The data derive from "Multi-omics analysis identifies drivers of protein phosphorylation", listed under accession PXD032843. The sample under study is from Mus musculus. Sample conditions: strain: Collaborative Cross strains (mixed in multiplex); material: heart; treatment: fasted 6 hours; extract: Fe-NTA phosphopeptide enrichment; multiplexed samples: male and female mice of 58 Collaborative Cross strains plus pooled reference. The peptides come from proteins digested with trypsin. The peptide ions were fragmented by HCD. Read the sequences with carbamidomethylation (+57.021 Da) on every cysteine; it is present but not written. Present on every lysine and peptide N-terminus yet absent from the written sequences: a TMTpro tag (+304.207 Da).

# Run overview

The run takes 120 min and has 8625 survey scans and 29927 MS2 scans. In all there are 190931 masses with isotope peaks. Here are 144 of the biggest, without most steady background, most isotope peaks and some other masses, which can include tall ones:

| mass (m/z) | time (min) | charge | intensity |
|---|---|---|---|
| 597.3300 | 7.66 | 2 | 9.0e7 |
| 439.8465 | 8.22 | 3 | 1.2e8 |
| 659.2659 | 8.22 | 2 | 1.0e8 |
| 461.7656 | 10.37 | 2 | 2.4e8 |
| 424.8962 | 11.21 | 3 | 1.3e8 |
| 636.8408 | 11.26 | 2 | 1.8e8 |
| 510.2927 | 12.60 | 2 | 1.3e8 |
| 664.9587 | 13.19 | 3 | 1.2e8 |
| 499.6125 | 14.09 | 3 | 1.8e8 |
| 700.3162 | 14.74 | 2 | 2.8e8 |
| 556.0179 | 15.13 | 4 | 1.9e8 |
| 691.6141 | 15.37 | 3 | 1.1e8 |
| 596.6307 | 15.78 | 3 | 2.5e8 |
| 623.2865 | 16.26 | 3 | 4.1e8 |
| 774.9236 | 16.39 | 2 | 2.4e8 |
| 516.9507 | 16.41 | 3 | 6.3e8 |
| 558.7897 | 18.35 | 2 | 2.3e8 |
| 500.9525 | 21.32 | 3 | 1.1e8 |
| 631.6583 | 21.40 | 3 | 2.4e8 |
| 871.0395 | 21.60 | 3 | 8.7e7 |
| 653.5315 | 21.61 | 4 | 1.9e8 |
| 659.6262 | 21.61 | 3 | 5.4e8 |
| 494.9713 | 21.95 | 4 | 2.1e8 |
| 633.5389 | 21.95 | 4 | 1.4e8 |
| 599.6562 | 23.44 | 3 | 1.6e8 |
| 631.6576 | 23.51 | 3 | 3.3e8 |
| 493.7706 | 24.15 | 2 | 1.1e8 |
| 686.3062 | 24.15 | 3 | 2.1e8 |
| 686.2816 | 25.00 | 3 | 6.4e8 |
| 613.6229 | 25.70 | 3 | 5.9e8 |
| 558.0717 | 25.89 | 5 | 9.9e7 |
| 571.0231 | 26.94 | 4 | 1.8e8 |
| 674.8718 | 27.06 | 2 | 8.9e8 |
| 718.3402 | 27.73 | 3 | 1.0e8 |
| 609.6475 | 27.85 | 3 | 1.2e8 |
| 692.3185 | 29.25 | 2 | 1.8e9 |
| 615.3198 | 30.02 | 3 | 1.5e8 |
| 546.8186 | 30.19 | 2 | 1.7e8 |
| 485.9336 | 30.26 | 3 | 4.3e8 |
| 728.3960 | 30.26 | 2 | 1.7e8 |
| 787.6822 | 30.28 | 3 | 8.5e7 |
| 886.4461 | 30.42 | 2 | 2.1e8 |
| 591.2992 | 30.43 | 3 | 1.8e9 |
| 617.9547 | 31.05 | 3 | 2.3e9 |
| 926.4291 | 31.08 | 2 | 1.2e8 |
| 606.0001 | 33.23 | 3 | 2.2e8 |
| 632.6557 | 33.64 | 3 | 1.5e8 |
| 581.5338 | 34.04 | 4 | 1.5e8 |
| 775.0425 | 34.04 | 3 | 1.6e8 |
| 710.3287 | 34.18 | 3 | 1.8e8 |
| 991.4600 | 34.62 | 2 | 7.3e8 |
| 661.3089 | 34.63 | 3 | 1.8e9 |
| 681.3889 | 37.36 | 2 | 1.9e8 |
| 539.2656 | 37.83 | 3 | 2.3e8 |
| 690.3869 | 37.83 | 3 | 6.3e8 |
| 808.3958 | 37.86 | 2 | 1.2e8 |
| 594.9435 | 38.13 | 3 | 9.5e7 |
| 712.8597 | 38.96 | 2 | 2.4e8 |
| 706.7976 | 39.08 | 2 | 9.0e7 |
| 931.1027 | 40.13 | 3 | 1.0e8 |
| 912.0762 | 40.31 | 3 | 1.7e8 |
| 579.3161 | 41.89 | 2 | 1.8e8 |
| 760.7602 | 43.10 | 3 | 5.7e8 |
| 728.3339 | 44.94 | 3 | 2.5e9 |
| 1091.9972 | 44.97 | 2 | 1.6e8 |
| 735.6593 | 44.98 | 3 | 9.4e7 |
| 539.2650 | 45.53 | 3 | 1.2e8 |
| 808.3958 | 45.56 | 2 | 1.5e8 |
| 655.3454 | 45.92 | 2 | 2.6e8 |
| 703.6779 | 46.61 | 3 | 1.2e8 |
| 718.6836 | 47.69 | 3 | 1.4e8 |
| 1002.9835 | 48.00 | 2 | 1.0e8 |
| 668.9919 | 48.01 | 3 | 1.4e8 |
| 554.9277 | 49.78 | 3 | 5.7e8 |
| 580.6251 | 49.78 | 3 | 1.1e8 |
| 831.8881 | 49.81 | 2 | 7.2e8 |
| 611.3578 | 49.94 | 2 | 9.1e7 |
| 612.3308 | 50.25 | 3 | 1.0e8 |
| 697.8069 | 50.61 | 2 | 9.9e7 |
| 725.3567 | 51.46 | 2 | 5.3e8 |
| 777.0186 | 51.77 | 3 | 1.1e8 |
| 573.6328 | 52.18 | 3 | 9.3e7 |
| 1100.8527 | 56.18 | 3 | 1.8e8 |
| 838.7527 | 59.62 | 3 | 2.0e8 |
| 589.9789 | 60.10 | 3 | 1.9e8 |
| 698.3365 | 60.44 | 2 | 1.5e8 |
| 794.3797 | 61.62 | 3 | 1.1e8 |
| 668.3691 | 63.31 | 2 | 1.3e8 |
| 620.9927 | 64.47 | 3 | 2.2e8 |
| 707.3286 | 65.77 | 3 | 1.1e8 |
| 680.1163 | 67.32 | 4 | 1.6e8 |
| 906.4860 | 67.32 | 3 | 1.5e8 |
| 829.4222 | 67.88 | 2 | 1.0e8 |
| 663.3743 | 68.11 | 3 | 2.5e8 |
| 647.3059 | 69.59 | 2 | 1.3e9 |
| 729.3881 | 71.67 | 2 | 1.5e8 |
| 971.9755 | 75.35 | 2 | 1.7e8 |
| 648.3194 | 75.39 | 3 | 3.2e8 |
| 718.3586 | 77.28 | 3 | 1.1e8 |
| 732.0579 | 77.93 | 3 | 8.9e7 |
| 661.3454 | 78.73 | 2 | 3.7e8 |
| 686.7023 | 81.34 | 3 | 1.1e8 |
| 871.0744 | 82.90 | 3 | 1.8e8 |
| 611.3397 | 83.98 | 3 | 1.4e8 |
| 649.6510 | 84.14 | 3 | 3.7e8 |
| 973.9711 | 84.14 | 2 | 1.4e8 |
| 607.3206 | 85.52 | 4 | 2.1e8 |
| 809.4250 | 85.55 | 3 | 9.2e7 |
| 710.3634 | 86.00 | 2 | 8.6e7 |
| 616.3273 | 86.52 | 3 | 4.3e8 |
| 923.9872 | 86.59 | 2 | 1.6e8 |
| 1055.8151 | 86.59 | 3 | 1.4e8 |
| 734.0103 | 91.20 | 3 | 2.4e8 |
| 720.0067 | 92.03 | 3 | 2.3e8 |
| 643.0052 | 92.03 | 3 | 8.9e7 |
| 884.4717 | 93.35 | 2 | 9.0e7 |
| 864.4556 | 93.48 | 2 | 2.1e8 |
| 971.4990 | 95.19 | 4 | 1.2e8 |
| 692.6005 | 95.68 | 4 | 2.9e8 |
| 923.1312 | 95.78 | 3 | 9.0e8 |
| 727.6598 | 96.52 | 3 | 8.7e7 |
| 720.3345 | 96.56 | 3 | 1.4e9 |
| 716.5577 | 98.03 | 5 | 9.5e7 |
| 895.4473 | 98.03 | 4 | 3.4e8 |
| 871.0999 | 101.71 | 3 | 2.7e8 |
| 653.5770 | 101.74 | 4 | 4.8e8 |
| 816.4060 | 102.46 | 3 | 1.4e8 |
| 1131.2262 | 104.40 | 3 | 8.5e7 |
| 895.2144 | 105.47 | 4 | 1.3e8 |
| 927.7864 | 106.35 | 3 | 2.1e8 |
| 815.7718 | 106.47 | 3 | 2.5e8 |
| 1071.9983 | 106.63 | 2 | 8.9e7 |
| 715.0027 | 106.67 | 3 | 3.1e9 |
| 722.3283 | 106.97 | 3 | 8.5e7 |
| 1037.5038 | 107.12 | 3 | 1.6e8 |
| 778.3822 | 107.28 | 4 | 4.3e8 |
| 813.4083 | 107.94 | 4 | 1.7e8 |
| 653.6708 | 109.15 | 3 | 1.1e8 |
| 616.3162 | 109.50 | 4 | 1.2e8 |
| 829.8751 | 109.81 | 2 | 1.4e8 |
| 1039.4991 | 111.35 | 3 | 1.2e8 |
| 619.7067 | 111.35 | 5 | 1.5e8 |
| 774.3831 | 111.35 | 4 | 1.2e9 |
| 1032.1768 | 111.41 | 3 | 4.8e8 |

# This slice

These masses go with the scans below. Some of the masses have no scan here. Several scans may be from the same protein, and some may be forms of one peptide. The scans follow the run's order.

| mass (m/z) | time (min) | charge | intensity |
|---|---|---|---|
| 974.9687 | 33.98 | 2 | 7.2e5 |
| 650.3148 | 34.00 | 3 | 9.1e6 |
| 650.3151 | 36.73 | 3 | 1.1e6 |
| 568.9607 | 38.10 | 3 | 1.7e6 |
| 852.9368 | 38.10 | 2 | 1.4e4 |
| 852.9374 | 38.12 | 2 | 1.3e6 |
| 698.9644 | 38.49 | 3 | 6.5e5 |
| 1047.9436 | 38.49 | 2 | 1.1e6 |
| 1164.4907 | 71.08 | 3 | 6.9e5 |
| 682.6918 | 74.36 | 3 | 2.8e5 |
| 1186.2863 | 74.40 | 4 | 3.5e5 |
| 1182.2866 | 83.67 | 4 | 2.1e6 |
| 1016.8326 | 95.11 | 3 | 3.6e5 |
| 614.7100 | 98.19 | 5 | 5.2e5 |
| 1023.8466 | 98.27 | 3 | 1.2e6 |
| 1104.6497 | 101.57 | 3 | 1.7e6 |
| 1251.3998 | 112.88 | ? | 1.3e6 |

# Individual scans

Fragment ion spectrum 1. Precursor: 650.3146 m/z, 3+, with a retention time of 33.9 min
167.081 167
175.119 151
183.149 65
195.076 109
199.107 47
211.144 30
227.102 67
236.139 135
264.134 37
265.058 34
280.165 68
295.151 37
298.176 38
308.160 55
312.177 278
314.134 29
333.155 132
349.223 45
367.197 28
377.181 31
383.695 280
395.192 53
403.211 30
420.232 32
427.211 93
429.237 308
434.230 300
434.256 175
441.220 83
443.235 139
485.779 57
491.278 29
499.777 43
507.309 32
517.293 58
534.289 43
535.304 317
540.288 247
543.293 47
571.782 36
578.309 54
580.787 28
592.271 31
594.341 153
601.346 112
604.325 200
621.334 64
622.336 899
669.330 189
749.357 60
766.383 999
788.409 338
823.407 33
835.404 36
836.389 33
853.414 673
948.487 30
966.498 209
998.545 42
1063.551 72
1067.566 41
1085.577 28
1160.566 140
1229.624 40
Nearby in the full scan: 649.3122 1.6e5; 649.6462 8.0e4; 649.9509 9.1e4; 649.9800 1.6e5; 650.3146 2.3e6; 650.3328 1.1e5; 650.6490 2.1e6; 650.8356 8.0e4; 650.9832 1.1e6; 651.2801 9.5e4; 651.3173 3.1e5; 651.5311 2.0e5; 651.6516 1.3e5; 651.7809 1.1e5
Proposed peptide: ETSPS(+79.97)PLSPEVEHR (confident, 98%)
Source protein: Cardiomyopathy-associated protein 5 (Cmya5, Q70KF4)
Annotated peaks: 175.119 [y1], 183.149 [internal PL-CO], 199.107 [internal PE-CO], 211.144 [internal PL], 227.102 [internal PE], 265.058 [internal PS(+79.97)], 280.165 [internal PLS-H2O], 295.151 [y2-NH3], 298.176 [internal PLS], 312.177 [y2], 314.134 [internal SPE], 383.695 [y6++], 427.211 [y7++], 434.256 [b1], 441.220 [y3], 507.309 [a2], 517.293 [b2-H2O], 535.304 [b2], 540.288 [y4], 592.271 [internal PEVEH], 594.341 [a3], 604.325 [b3-H2O], 622.336 [b3], 669.330 [y5], 749.357 [y6-NH3], 766.383 [y6], 788.409 [b5-H3PO4], 835.404 [y7-H2O], 836.389 [y7-NH3], 853.414 [y7], 948.487 [y8-H2O], 966.498 [y8], 998.545 [b7-H3PO4], 1063.551 [y9], 1085.577 [b8-H3PO4], 1229.624 [y11-H3PO4]

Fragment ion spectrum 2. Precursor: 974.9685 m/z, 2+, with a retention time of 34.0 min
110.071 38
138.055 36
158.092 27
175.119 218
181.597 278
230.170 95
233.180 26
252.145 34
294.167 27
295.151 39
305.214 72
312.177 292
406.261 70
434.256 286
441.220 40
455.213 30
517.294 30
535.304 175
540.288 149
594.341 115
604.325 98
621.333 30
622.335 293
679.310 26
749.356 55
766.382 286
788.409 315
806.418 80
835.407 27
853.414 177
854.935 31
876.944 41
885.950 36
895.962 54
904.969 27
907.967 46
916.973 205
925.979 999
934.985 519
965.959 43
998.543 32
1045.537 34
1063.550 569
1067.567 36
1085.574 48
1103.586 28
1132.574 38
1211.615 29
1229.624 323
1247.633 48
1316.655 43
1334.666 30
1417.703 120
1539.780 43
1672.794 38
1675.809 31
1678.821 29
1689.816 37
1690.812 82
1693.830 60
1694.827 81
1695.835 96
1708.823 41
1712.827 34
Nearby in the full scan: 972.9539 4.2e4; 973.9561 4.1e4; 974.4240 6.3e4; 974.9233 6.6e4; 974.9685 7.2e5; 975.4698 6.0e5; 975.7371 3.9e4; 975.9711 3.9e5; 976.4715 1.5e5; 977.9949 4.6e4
The same neutral mass as scan 1, at another charge and at about the same time. Shared peaks include that scan's b3, y1, y2, y3, y4, y6, y7 and y9.
Proposed peptide: ETSPS(+79.97)PLSPEVEHR (probable, 95%)
Source protein: Cardiomyopathy-associated protein 5 (Cmya5, Q70KF4)
Annotated peaks: 110.071 [imm(H)], 158.092 [y1-NH3], 175.119 [y1], 294.167 [y2-H2O], 295.151 [y2-NH3], 305.214 [intact tag], 312.177 [y2], 406.261 [a1], 434.256 [b1], 441.220 [y3], 455.213 [internal PEVE], 517.294 [b2-H2O], 535.304 [b2], 540.288 [y4], 594.341 [a3], 604.325 [b3-H2O], 622.335 [b3], 749.356 [y6-NH3], 766.382 [y6], 788.409 [b5-H3PO4], 835.407 [y7-H2O], 853.414 [y7], 925.979 [precursor-H3PO4++], 965.959 [precursor-H2O++], 998.543 [b7-H3PO4], 1045.537 [y9-H2O], 1063.550 [y9], 1085.574 [b8-H3PO4], 1132.574 [y10-H3PO4], 1229.624 [y11-H3PO4], 1316.655 [y12-H3PO4], 1417.703 [y13-H3PO4], 1539.780 [b12-H3PO4]

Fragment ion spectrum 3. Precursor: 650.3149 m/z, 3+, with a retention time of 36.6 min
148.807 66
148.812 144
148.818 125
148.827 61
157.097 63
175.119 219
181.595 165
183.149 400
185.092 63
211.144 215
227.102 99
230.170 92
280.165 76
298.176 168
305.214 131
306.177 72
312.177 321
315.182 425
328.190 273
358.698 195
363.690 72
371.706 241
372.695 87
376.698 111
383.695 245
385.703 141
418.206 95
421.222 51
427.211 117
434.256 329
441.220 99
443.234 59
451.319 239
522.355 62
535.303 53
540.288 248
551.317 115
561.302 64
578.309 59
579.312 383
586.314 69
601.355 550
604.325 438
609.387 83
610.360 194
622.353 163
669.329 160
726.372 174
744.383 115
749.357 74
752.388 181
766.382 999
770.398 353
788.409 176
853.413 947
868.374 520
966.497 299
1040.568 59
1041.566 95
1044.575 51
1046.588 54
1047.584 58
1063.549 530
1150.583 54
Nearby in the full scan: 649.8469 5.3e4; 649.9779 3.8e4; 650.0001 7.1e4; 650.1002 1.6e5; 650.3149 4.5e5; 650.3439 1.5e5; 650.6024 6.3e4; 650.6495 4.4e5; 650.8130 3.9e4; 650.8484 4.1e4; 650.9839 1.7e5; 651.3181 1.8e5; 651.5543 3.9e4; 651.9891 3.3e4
The same neutral mass as scan 2, in a different charge state, but 3 min later. A modification may sit on another residue here, which would move the fragments between the two sites. The peaks in common include that scan's b2, y1, y2, y3, y4, y6, y7 and y9.
Proposed peptide: ETS(+79.97)PSPLSPEVEHR (probable, 95%)
Source protein: Cardiomyopathy-associated protein 5 (Cmya5, Q70KF4)
Annotated peaks: 157.097 [internal PS-CO], 175.119 [y1], 183.149 [internal PL-CO], 185.092 [internal PS], 211.144 [internal PL], 227.102 [internal PE], 280.165 [internal SPL-H2O], 298.176 [internal SPL], 305.214 [intact tag], 312.177 [y2], 383.695 [y6++], 418.206 [y7-H2O++], 427.211 [y7++], 434.256 [b1], 441.220 [y3], 535.303 [b2], 540.288 [y4], 579.312 [internal PSPLSP], 604.325 [b3-H3PO4], 669.329 [y5], 749.357 [y6-NH3], 766.382 [y6], 788.409 [b5-H3PO4], 853.413 [y7], 868.374 [b5-H2O], 966.497 [y8], 1063.549 [y9], 1150.583 [y10]

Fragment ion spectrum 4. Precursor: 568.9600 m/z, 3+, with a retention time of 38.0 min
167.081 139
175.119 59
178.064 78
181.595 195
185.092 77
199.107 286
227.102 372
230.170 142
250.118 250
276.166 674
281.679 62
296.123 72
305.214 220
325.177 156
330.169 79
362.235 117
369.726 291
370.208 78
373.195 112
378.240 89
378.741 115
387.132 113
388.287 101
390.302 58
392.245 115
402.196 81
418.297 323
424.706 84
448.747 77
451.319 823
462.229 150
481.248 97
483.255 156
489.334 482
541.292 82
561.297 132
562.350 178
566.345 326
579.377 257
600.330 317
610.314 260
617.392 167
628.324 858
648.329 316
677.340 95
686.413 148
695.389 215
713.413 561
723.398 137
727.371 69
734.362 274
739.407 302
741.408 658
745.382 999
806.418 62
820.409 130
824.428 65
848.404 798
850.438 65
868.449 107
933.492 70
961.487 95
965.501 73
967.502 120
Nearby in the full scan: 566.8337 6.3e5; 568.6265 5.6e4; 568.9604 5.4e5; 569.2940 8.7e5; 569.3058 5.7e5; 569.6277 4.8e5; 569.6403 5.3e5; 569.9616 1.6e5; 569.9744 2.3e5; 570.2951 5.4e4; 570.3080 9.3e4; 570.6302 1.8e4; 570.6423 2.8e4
Proposed peptide: LAQS(+79.97)PEEDK (confident, 99%)
Source protein: Cardiomyopathy-associated protein 5 (Cmya5, Q70KF4)
Annotated peaks: 305.214 [intact tag], 390.302 [a1], 418.297 [b1], 451.319 [y1], 489.334 [b2], 566.345 [y2], 617.392 [b3], 686.413 [b4-H3PO4], 695.389 [y3], 806.418 [y4-H2O], 824.428 [y4]

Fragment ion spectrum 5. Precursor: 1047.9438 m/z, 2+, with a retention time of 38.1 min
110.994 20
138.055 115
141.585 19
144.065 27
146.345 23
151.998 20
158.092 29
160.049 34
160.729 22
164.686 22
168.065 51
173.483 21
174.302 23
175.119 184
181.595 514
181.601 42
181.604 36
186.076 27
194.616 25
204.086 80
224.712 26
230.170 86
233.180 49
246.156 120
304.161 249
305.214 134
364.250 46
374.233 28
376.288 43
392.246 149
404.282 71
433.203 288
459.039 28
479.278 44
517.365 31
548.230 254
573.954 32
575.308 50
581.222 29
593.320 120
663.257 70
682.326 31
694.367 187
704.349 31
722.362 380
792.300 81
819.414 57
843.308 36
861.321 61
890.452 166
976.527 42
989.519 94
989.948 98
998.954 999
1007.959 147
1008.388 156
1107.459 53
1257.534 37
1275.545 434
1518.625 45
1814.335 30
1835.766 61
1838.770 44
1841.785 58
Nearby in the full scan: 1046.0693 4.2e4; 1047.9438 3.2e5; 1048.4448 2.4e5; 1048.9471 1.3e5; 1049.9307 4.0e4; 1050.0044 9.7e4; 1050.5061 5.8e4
Proposed peptide: SSNEPAVFS(+79.97)EDDEER (confident, 99%)
Source protein: Cardiomyopathy-associated protein 5 (Cmya5, Q70KF4)
Annotated peaks: 158.092 [y1-NH3], 175.119 [y1], 304.161 [y2], 305.214 [intact tag], 364.250 [a1], 392.246 [b1], 433.203 [y3], 479.278 [b2], 548.230 [y4], 575.308 [b3-H2O], 593.320 [b3], 663.257 [y5], 694.367 [a4], 704.349 [b4-H2O], 722.362 [b4], 792.300 [y6], 819.414 [b5], 861.321 [y7-H3PO4], 890.452 [b6], 989.519 [b7], 998.954 [precursor-H3PO4++], 1008.388 [y8-H3PO4], 1107.459 [y9-H3PO4], 1275.545 [y11-H3PO4], 1518.625 [y13-H3PO4]

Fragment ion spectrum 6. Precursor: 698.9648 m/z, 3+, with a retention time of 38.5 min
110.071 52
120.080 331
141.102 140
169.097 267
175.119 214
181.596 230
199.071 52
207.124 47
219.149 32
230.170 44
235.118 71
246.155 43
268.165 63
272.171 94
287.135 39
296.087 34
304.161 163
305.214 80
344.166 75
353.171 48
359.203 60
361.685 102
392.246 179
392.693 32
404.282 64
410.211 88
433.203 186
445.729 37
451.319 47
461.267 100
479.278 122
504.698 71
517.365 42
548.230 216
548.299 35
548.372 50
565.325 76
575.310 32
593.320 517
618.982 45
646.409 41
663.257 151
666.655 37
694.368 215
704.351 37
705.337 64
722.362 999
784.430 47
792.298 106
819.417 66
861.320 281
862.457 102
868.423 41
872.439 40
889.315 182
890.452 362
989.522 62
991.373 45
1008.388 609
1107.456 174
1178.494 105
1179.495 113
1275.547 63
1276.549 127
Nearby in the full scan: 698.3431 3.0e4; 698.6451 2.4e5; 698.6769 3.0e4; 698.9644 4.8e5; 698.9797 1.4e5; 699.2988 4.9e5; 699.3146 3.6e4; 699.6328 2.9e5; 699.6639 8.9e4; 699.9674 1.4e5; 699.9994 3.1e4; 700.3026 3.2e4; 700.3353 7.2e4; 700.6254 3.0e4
The same neutral mass as scan 5, in a different charge state and at about the same time. The peaks in common include scan 5's b6, b7, y1, y2, y3, y4, y5 and y6.
Proposed peptide: SSNEPAVFS(+79.97)EDDEER (confident, 99%)
Source protein: Cardiomyopathy-associated protein 5 (Cmya5, Q70KF4)
Annotated peaks: 120.080 [imm(F)], 141.102 [internal PA-CO], 169.097 [internal PA], 175.119 [y1], 268.165 [internal PAV], 287.135 [y2-NH3], 304.161 [y2], 305.214 [intact tag], 392.246 [b1], 433.203 [y3], 461.267 [b2-H2O], 479.278 [b2], 504.698 [y8-H3PO4++], 548.230 [y4], 565.325 [a3], 575.310 [b3-H2O], 593.320 [b3], 663.257 [y5], 694.368 [a4], 704.351 [b4-H2O], 705.337 [b4-NH3], 722.362 [b4], 792.298 [y6], 819.417 [b5], 861.320 [y7-H3PO4], 862.457 [a6], 872.439 [b6-H2O], 890.452 [b6], 989.522 [b7], 1008.388 [y8-H3PO4], 1107.456 [y9-H3PO4], 1178.494 [y10-H3PO4], 1179.495 [y10-H3PO4 isotope], 1275.547 [y11-H3PO4]

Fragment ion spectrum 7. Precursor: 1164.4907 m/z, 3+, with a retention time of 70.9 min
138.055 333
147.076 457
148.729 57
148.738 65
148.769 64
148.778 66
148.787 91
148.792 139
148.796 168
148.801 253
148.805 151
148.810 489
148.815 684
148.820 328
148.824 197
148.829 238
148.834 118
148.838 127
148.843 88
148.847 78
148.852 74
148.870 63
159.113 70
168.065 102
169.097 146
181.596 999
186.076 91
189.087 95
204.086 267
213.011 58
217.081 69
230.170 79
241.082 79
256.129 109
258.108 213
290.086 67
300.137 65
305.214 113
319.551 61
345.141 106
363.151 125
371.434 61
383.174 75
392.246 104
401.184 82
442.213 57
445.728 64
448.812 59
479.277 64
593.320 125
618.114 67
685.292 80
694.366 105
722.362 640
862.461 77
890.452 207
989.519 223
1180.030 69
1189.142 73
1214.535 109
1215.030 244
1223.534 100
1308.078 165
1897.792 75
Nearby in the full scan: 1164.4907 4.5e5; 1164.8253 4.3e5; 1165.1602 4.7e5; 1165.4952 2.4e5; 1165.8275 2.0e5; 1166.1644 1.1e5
Compared with scan 5, the neutral mass is about 1396.58 Da heavier. The peaks in common include scan 5's b1, b2, b3, b4, b6 and b7.
Proposed peptide: SSNEPAVFSEDDEERESYS(+79.97)PAMTSVSEQ (possible, 50%); SSNEPAVFS(+79.97)EDDEERESYSPAMTSVSEQ (unlikely, 15%); SSNEPAVFSEDDEERESY(+79.97)SPAMTSVSEQ (unlikely, 5%); SSNEPAVFSEDDEERESYSPAMTS(+79.97)VSEQ (unlikely, 5%)
The doubt is over which residue is modified.
Source protein: Cardiomyopathy-associated protein 5 (Cmya5, Q70KF4), if the peptide is right
Annotated peaks for the first candidate: 147.076 [y1], 258.108 [y2-H2O], 300.137 [internal PAM], 305.214 [intact tag], 345.141 [y3-H2O], 363.151 [y3], 392.246 [b1], 401.184 [internal PAMT], 479.277 [b2], 593.320 [b3], 694.366 [a4], 722.362 [b4], 862.461 [a6], 890.452 [b6], 989.519 [b7]

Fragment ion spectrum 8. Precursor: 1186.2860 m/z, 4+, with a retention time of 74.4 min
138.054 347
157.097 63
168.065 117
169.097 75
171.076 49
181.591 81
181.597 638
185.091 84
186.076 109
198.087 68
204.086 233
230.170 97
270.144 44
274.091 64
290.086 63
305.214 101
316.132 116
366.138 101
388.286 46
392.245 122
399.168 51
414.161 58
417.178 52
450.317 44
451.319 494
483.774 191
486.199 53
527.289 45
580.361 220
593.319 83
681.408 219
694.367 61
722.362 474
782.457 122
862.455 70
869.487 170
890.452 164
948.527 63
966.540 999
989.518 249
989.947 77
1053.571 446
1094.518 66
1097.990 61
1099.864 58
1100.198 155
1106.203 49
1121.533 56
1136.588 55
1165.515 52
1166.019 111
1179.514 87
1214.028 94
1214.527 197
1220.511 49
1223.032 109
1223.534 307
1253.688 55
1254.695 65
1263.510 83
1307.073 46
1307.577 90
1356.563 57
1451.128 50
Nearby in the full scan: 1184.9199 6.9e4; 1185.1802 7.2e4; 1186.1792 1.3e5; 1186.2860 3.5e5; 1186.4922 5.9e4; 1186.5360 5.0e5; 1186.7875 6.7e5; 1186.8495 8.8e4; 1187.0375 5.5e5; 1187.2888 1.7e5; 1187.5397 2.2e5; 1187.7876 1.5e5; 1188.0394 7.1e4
Against scan 5, the neutral mass is about 2647.24 Da heavier. Recurring here: scan 5's b1, b3, b4, b6 and b7.
Proposed peptide: SSNEPAVFS(+79.97)EDDEERESYSPAM(+15.99)TSVSEQSLSPSTTEK (likely, 80%); SSNEPAVFSEDDEERES(+79.97)YSPAM(+15.99)TSVSEQSLSPSTTEK (unlikely, 10%)
The doubt is over which residue is modified.
Source protein: Cardiomyopathy-associated protein 5 (Cmya5, Q70KF4)
Annotated peaks for the first candidate: 157.097 [internal SP-CO], 169.097 [internal PA], 185.091 [internal SP], 305.214 [intact tag], 316.132 [internal PAM(+15.99)], 392.245 [b1], 417.178 [internal PAM(+15.99)T], 451.319 [y1], 483.774 [y6++], 527.289 [y7++], 580.361 [y2], 593.319 [b3], 681.408 [y3], 694.367 [a4], 722.362 [b4], 782.457 [y4], 862.455 [a6], 869.487 [y5], 890.452 [b6], 948.527 [y6-H2O], 966.540 [y6], 989.518 [b7], 989.947 [b15-H3PO4++], 1053.571 [y7], 1097.990 [b17-H3PO4++], 1136.588 [b8], 1179.514 [b18-H3PO4++], 1223.032 [b19-H3PO4++], 1223.534 [b19-H3PO4++ isotope], 1253.688 [y9], 1254.695 [y9 isotope], 1263.510 [b19-NH3++], 1307.073 [b21-H3PO4++], 1307.577 [b21-H3PO4++ isotope]

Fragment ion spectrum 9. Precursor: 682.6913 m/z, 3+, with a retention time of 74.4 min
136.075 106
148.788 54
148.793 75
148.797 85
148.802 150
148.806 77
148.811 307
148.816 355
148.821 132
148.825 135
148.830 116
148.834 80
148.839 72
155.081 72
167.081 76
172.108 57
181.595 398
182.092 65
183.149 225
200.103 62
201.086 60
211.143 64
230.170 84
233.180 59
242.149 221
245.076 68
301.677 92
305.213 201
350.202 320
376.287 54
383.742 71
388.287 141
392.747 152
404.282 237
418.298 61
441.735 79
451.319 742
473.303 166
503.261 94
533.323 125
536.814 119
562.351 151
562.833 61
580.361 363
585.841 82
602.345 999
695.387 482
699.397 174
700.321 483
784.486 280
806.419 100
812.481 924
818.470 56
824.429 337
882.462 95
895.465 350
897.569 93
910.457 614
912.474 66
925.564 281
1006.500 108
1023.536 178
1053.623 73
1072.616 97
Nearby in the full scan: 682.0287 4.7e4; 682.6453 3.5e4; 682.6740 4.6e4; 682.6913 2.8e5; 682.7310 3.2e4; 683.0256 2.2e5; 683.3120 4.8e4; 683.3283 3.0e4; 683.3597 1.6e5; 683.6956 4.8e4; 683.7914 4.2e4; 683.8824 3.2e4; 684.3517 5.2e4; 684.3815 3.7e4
Proposed peptide: VS(+79.97)EPIIQAEDEK (confident, 99%)
Source protein: Cardiomyopathy-associated protein 5 (Cmya5, Q70KF4)
Annotated peaks: 172.108 [internal QA-CO], 183.149 [internal PI-CO], 200.103 [internal QA], 201.086 [internal AE], 211.143 [internal PI], 242.149 [internal IQ], 245.076 [internal ED], 305.213 [intact tag], 376.287 [a1], 404.282 [b1], 451.319 [y1], 473.303 [b2-H3PO4], 503.261 [y6-H2O++], 562.351 [y2-H2O], 580.361 [y2], 602.345 [b3-H3PO4], 695.387 [y3], 699.397 [b4-H3PO4], 700.321 [b3], 806.419 [y4-H2O], 812.481 [b5-H3PO4], 824.429 [y4], 882.462 [a5], 895.465 [y5], 910.457 [b5], 925.564 [b6-H3PO4], 1006.500 [y6-NH3], 1023.536 [b6], 1053.623 [b7-H3PO4]

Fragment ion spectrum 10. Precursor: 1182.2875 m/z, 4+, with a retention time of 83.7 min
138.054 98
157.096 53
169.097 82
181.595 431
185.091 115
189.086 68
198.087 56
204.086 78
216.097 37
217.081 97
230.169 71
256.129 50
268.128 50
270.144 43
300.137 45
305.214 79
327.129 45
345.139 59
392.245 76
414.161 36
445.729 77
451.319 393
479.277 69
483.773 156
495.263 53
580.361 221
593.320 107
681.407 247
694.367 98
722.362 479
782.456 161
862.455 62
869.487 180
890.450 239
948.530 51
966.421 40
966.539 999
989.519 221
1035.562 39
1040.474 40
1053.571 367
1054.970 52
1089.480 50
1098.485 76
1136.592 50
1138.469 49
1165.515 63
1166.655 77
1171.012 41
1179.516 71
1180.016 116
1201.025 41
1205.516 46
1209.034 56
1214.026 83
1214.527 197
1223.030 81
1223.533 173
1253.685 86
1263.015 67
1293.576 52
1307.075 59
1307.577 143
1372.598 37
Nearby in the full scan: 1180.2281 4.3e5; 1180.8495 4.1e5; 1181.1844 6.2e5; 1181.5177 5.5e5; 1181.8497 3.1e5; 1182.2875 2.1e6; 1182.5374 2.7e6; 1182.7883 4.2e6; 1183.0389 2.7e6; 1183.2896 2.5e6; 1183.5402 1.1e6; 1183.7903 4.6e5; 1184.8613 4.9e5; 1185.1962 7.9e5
Proposed peptide: SSNEPAVFS(+79.97)EDDEERESYSPAMTSVSEQSLSPSTTEK (unlikely, 35%); SSNEPAVFSEDDEERES(+79.97)YSPAMTSVSEQSLSPSTTEK (unlikely, 30%); SSNEPAVFSEDDEERESYS(+79.97)PAMTSVSEQSLSPSTTEK (unlikely, 30%)
The doubt is over which residue is modified.
Source protein: Cardiomyopathy-associated protein 5 (Cmya5, Q70KF4)
Annotated peaks for the first candidate: 157.096 [internal SP-CO], 169.097 [internal PA], 185.091 [internal SP], 189.086 [internal TS], 198.087 [internal QS-H2O], 216.097 [internal QS], 217.081 [internal ES], 256.129 [internal SPA], 300.137 [internal PAM], 305.214 [intact tag], 327.129 [internal SEQ-H2O], 345.139 [internal SEQ], 392.245 [b1], 451.319 [y1], 479.277 [b2], 483.773 [y6++], 580.361 [y2], 593.320 [b3], 681.407 [y3], 694.367 [a4], 722.362 [b4], 782.456 [y4], 862.455 [a6], 869.487 [y5], 890.450 [b6], 948.530 [y6-H2O], 966.539 [y6], 989.519 [b7], 1035.562 [y7-H2O], 1053.571 [y7], 1136.592 [b8], 1138.469 [b17-NH3++], 1166.655 [y8], 1179.516 [b18-H3PO4++], 1180.016 [b18-H3PO4++ isotope], 1223.030 [b19-H3PO4++], 1223.533 [b19-H3PO4++ isotope], 1253.685 [y9], 1263.015 [b19-H2O++], 1307.075 [b21-H3PO4++], 1307.577 [b21-H3PO4++ isotope], 1372.598 [b22-H3PO4++]

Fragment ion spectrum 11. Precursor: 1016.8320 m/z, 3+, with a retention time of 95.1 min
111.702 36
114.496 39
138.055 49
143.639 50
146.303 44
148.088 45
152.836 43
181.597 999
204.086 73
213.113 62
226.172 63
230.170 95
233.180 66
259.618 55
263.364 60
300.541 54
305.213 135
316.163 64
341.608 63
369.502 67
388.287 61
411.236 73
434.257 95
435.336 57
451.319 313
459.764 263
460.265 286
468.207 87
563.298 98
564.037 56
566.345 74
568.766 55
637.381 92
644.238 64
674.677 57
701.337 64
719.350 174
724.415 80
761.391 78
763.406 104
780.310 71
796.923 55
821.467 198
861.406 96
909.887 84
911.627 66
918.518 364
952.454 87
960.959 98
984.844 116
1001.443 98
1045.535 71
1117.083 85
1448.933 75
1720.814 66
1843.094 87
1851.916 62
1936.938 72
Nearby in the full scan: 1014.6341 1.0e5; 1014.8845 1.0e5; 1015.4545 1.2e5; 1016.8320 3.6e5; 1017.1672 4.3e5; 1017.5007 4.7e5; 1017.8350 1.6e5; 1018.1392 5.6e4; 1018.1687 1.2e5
Proposed peptide: EESS(+79.97)PCRPVFEDLSLPPSADK (likely, 65%); EES(+79.97)SPCRPVFEDLSLPPSADK (unlikely, 20%)
The doubt is over which residue is modified.
Source protein: Cardiomyopathy-associated protein 5 (Cmya5, Q70KF4)
Annotated peaks for the first candidate: 305.213 [intact tag], 411.236 [y5++], 434.257 [b1], 451.319 [y1], 459.764 [y6++], 460.265 [y6++ isotope], 468.207 [internal PPSAD], 563.298 [b2], 566.345 [y2], 637.381 [y3], 719.350 [b4-H3PO4], 724.415 [y4], 821.467 [y5], 918.518 [y6]

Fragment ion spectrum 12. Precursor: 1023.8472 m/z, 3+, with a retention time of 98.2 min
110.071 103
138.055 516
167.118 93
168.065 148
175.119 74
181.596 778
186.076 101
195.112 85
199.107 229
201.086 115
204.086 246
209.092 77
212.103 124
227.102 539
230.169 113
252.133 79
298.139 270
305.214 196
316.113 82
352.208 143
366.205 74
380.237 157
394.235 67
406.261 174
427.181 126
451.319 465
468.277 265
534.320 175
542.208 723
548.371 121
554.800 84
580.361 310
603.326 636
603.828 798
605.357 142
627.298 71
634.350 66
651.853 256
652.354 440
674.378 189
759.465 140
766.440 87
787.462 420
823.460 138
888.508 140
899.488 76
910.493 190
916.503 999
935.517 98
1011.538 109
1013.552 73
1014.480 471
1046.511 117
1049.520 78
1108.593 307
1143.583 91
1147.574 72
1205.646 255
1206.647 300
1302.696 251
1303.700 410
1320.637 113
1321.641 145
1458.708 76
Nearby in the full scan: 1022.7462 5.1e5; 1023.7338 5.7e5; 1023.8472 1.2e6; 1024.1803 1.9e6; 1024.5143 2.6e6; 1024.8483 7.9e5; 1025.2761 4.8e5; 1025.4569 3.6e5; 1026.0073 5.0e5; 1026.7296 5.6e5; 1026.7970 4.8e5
Proposed peptide: TQAS(+79.97)LEPEAEDLVPPPTSGWEK (confident, 99%)
Source protein: Cardiomyopathy-associated protein 5 (Cmya5, Q70KF4)
Annotated peaks: 298.139 [internal PEA], 305.214 [intact tag], 316.113 [internal AED], 406.261 [b1], 427.181 [internal EPEA], 451.319 [y1], 534.320 [b2], 542.208 [internal PEAED], 554.800 [y7++], 580.361 [y2], 603.326 [y8++], 603.828 [y8++ isotope], 605.357 [b3], 651.853 [y9++], 674.378 [b4-H3PO4], 766.440 [y3], 787.462 [b5-H3PO4], 823.460 [y4], 910.493 [y5], 916.503 [b6-H3PO4], 1011.538 [y6], 1013.552 [b7-H3PO4], 1014.480 [b6], 1108.593 [y7], 1205.646 [y8], 1206.647 [y8 isotope], 1302.696 [y9]

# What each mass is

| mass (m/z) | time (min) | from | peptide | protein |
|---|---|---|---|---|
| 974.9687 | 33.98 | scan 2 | ETSPS(+79.97)PLSPEVEHR | Cmya5 |
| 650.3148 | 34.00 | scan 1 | ETSPS(+79.97)PLSPEVEHR | Cmya5 |
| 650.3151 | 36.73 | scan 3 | ETS(+79.97)PSPLSPEVEHR | Cmya5 |
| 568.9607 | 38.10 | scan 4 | LAQS(+79.97)PEEDK | Cmya5 |
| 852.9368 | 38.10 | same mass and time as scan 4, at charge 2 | LAQS(+79.97)PEEDK | Cmya5 |
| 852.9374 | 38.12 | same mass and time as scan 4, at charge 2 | LAQS(+79.97)PEEDK | Cmya5 |
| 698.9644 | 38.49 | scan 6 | SSNEPAVFS(+79.97)EDDEER | Cmya5 |
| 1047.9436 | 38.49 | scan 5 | SSNEPAVFS(+79.97)EDDEER | Cmya5 |
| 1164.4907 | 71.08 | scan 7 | SSNEPAVFSEDDEERESYS(+79.97)PAMTSVSEQ (uncertain) | Cmya5, if the peptide is right |
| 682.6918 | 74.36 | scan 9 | VS(+79.97)EPIIQAEDEK | Cmya5 |
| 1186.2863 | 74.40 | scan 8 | SSNEPAVFS(+79.97)EDDEERESYSPAM(+15.99)TSVSEQSLSPSTTEK (site uncertain) | Cmya5 |
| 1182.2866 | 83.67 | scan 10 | SSNEPAVFS(+79.97)EDDEERESYSPAMTSVSEQSLSPSTTEK (site uncertain) | Cmya5 |
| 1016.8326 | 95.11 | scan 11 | EESS(+79.97)PCRPVFEDLSLPPSADK (site uncertain) | Cmya5 |
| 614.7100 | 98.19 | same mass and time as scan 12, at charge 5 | TQAS(+79.97)LEPEAEDLVPPPTSGWEK | Cmya5 |
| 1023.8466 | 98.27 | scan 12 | TQAS(+79.97)LEPEAEDLVPPPTSGWEK | Cmya5 |
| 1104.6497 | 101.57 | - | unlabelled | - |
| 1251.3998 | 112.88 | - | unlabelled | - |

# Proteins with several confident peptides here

- Scans 1, 2, 3, 4, 5, 6, 8, 9, 10, 11 and 12: 7 peptides of Cardiomyopathy-associated protein 5 (Cmya5, Q70KF4). These scans cover residues 286-294, 765-778, 842-878, 940-951, 1239-1259 and 1288-1309 of its 3739 residues. Scan 7 may belong here too.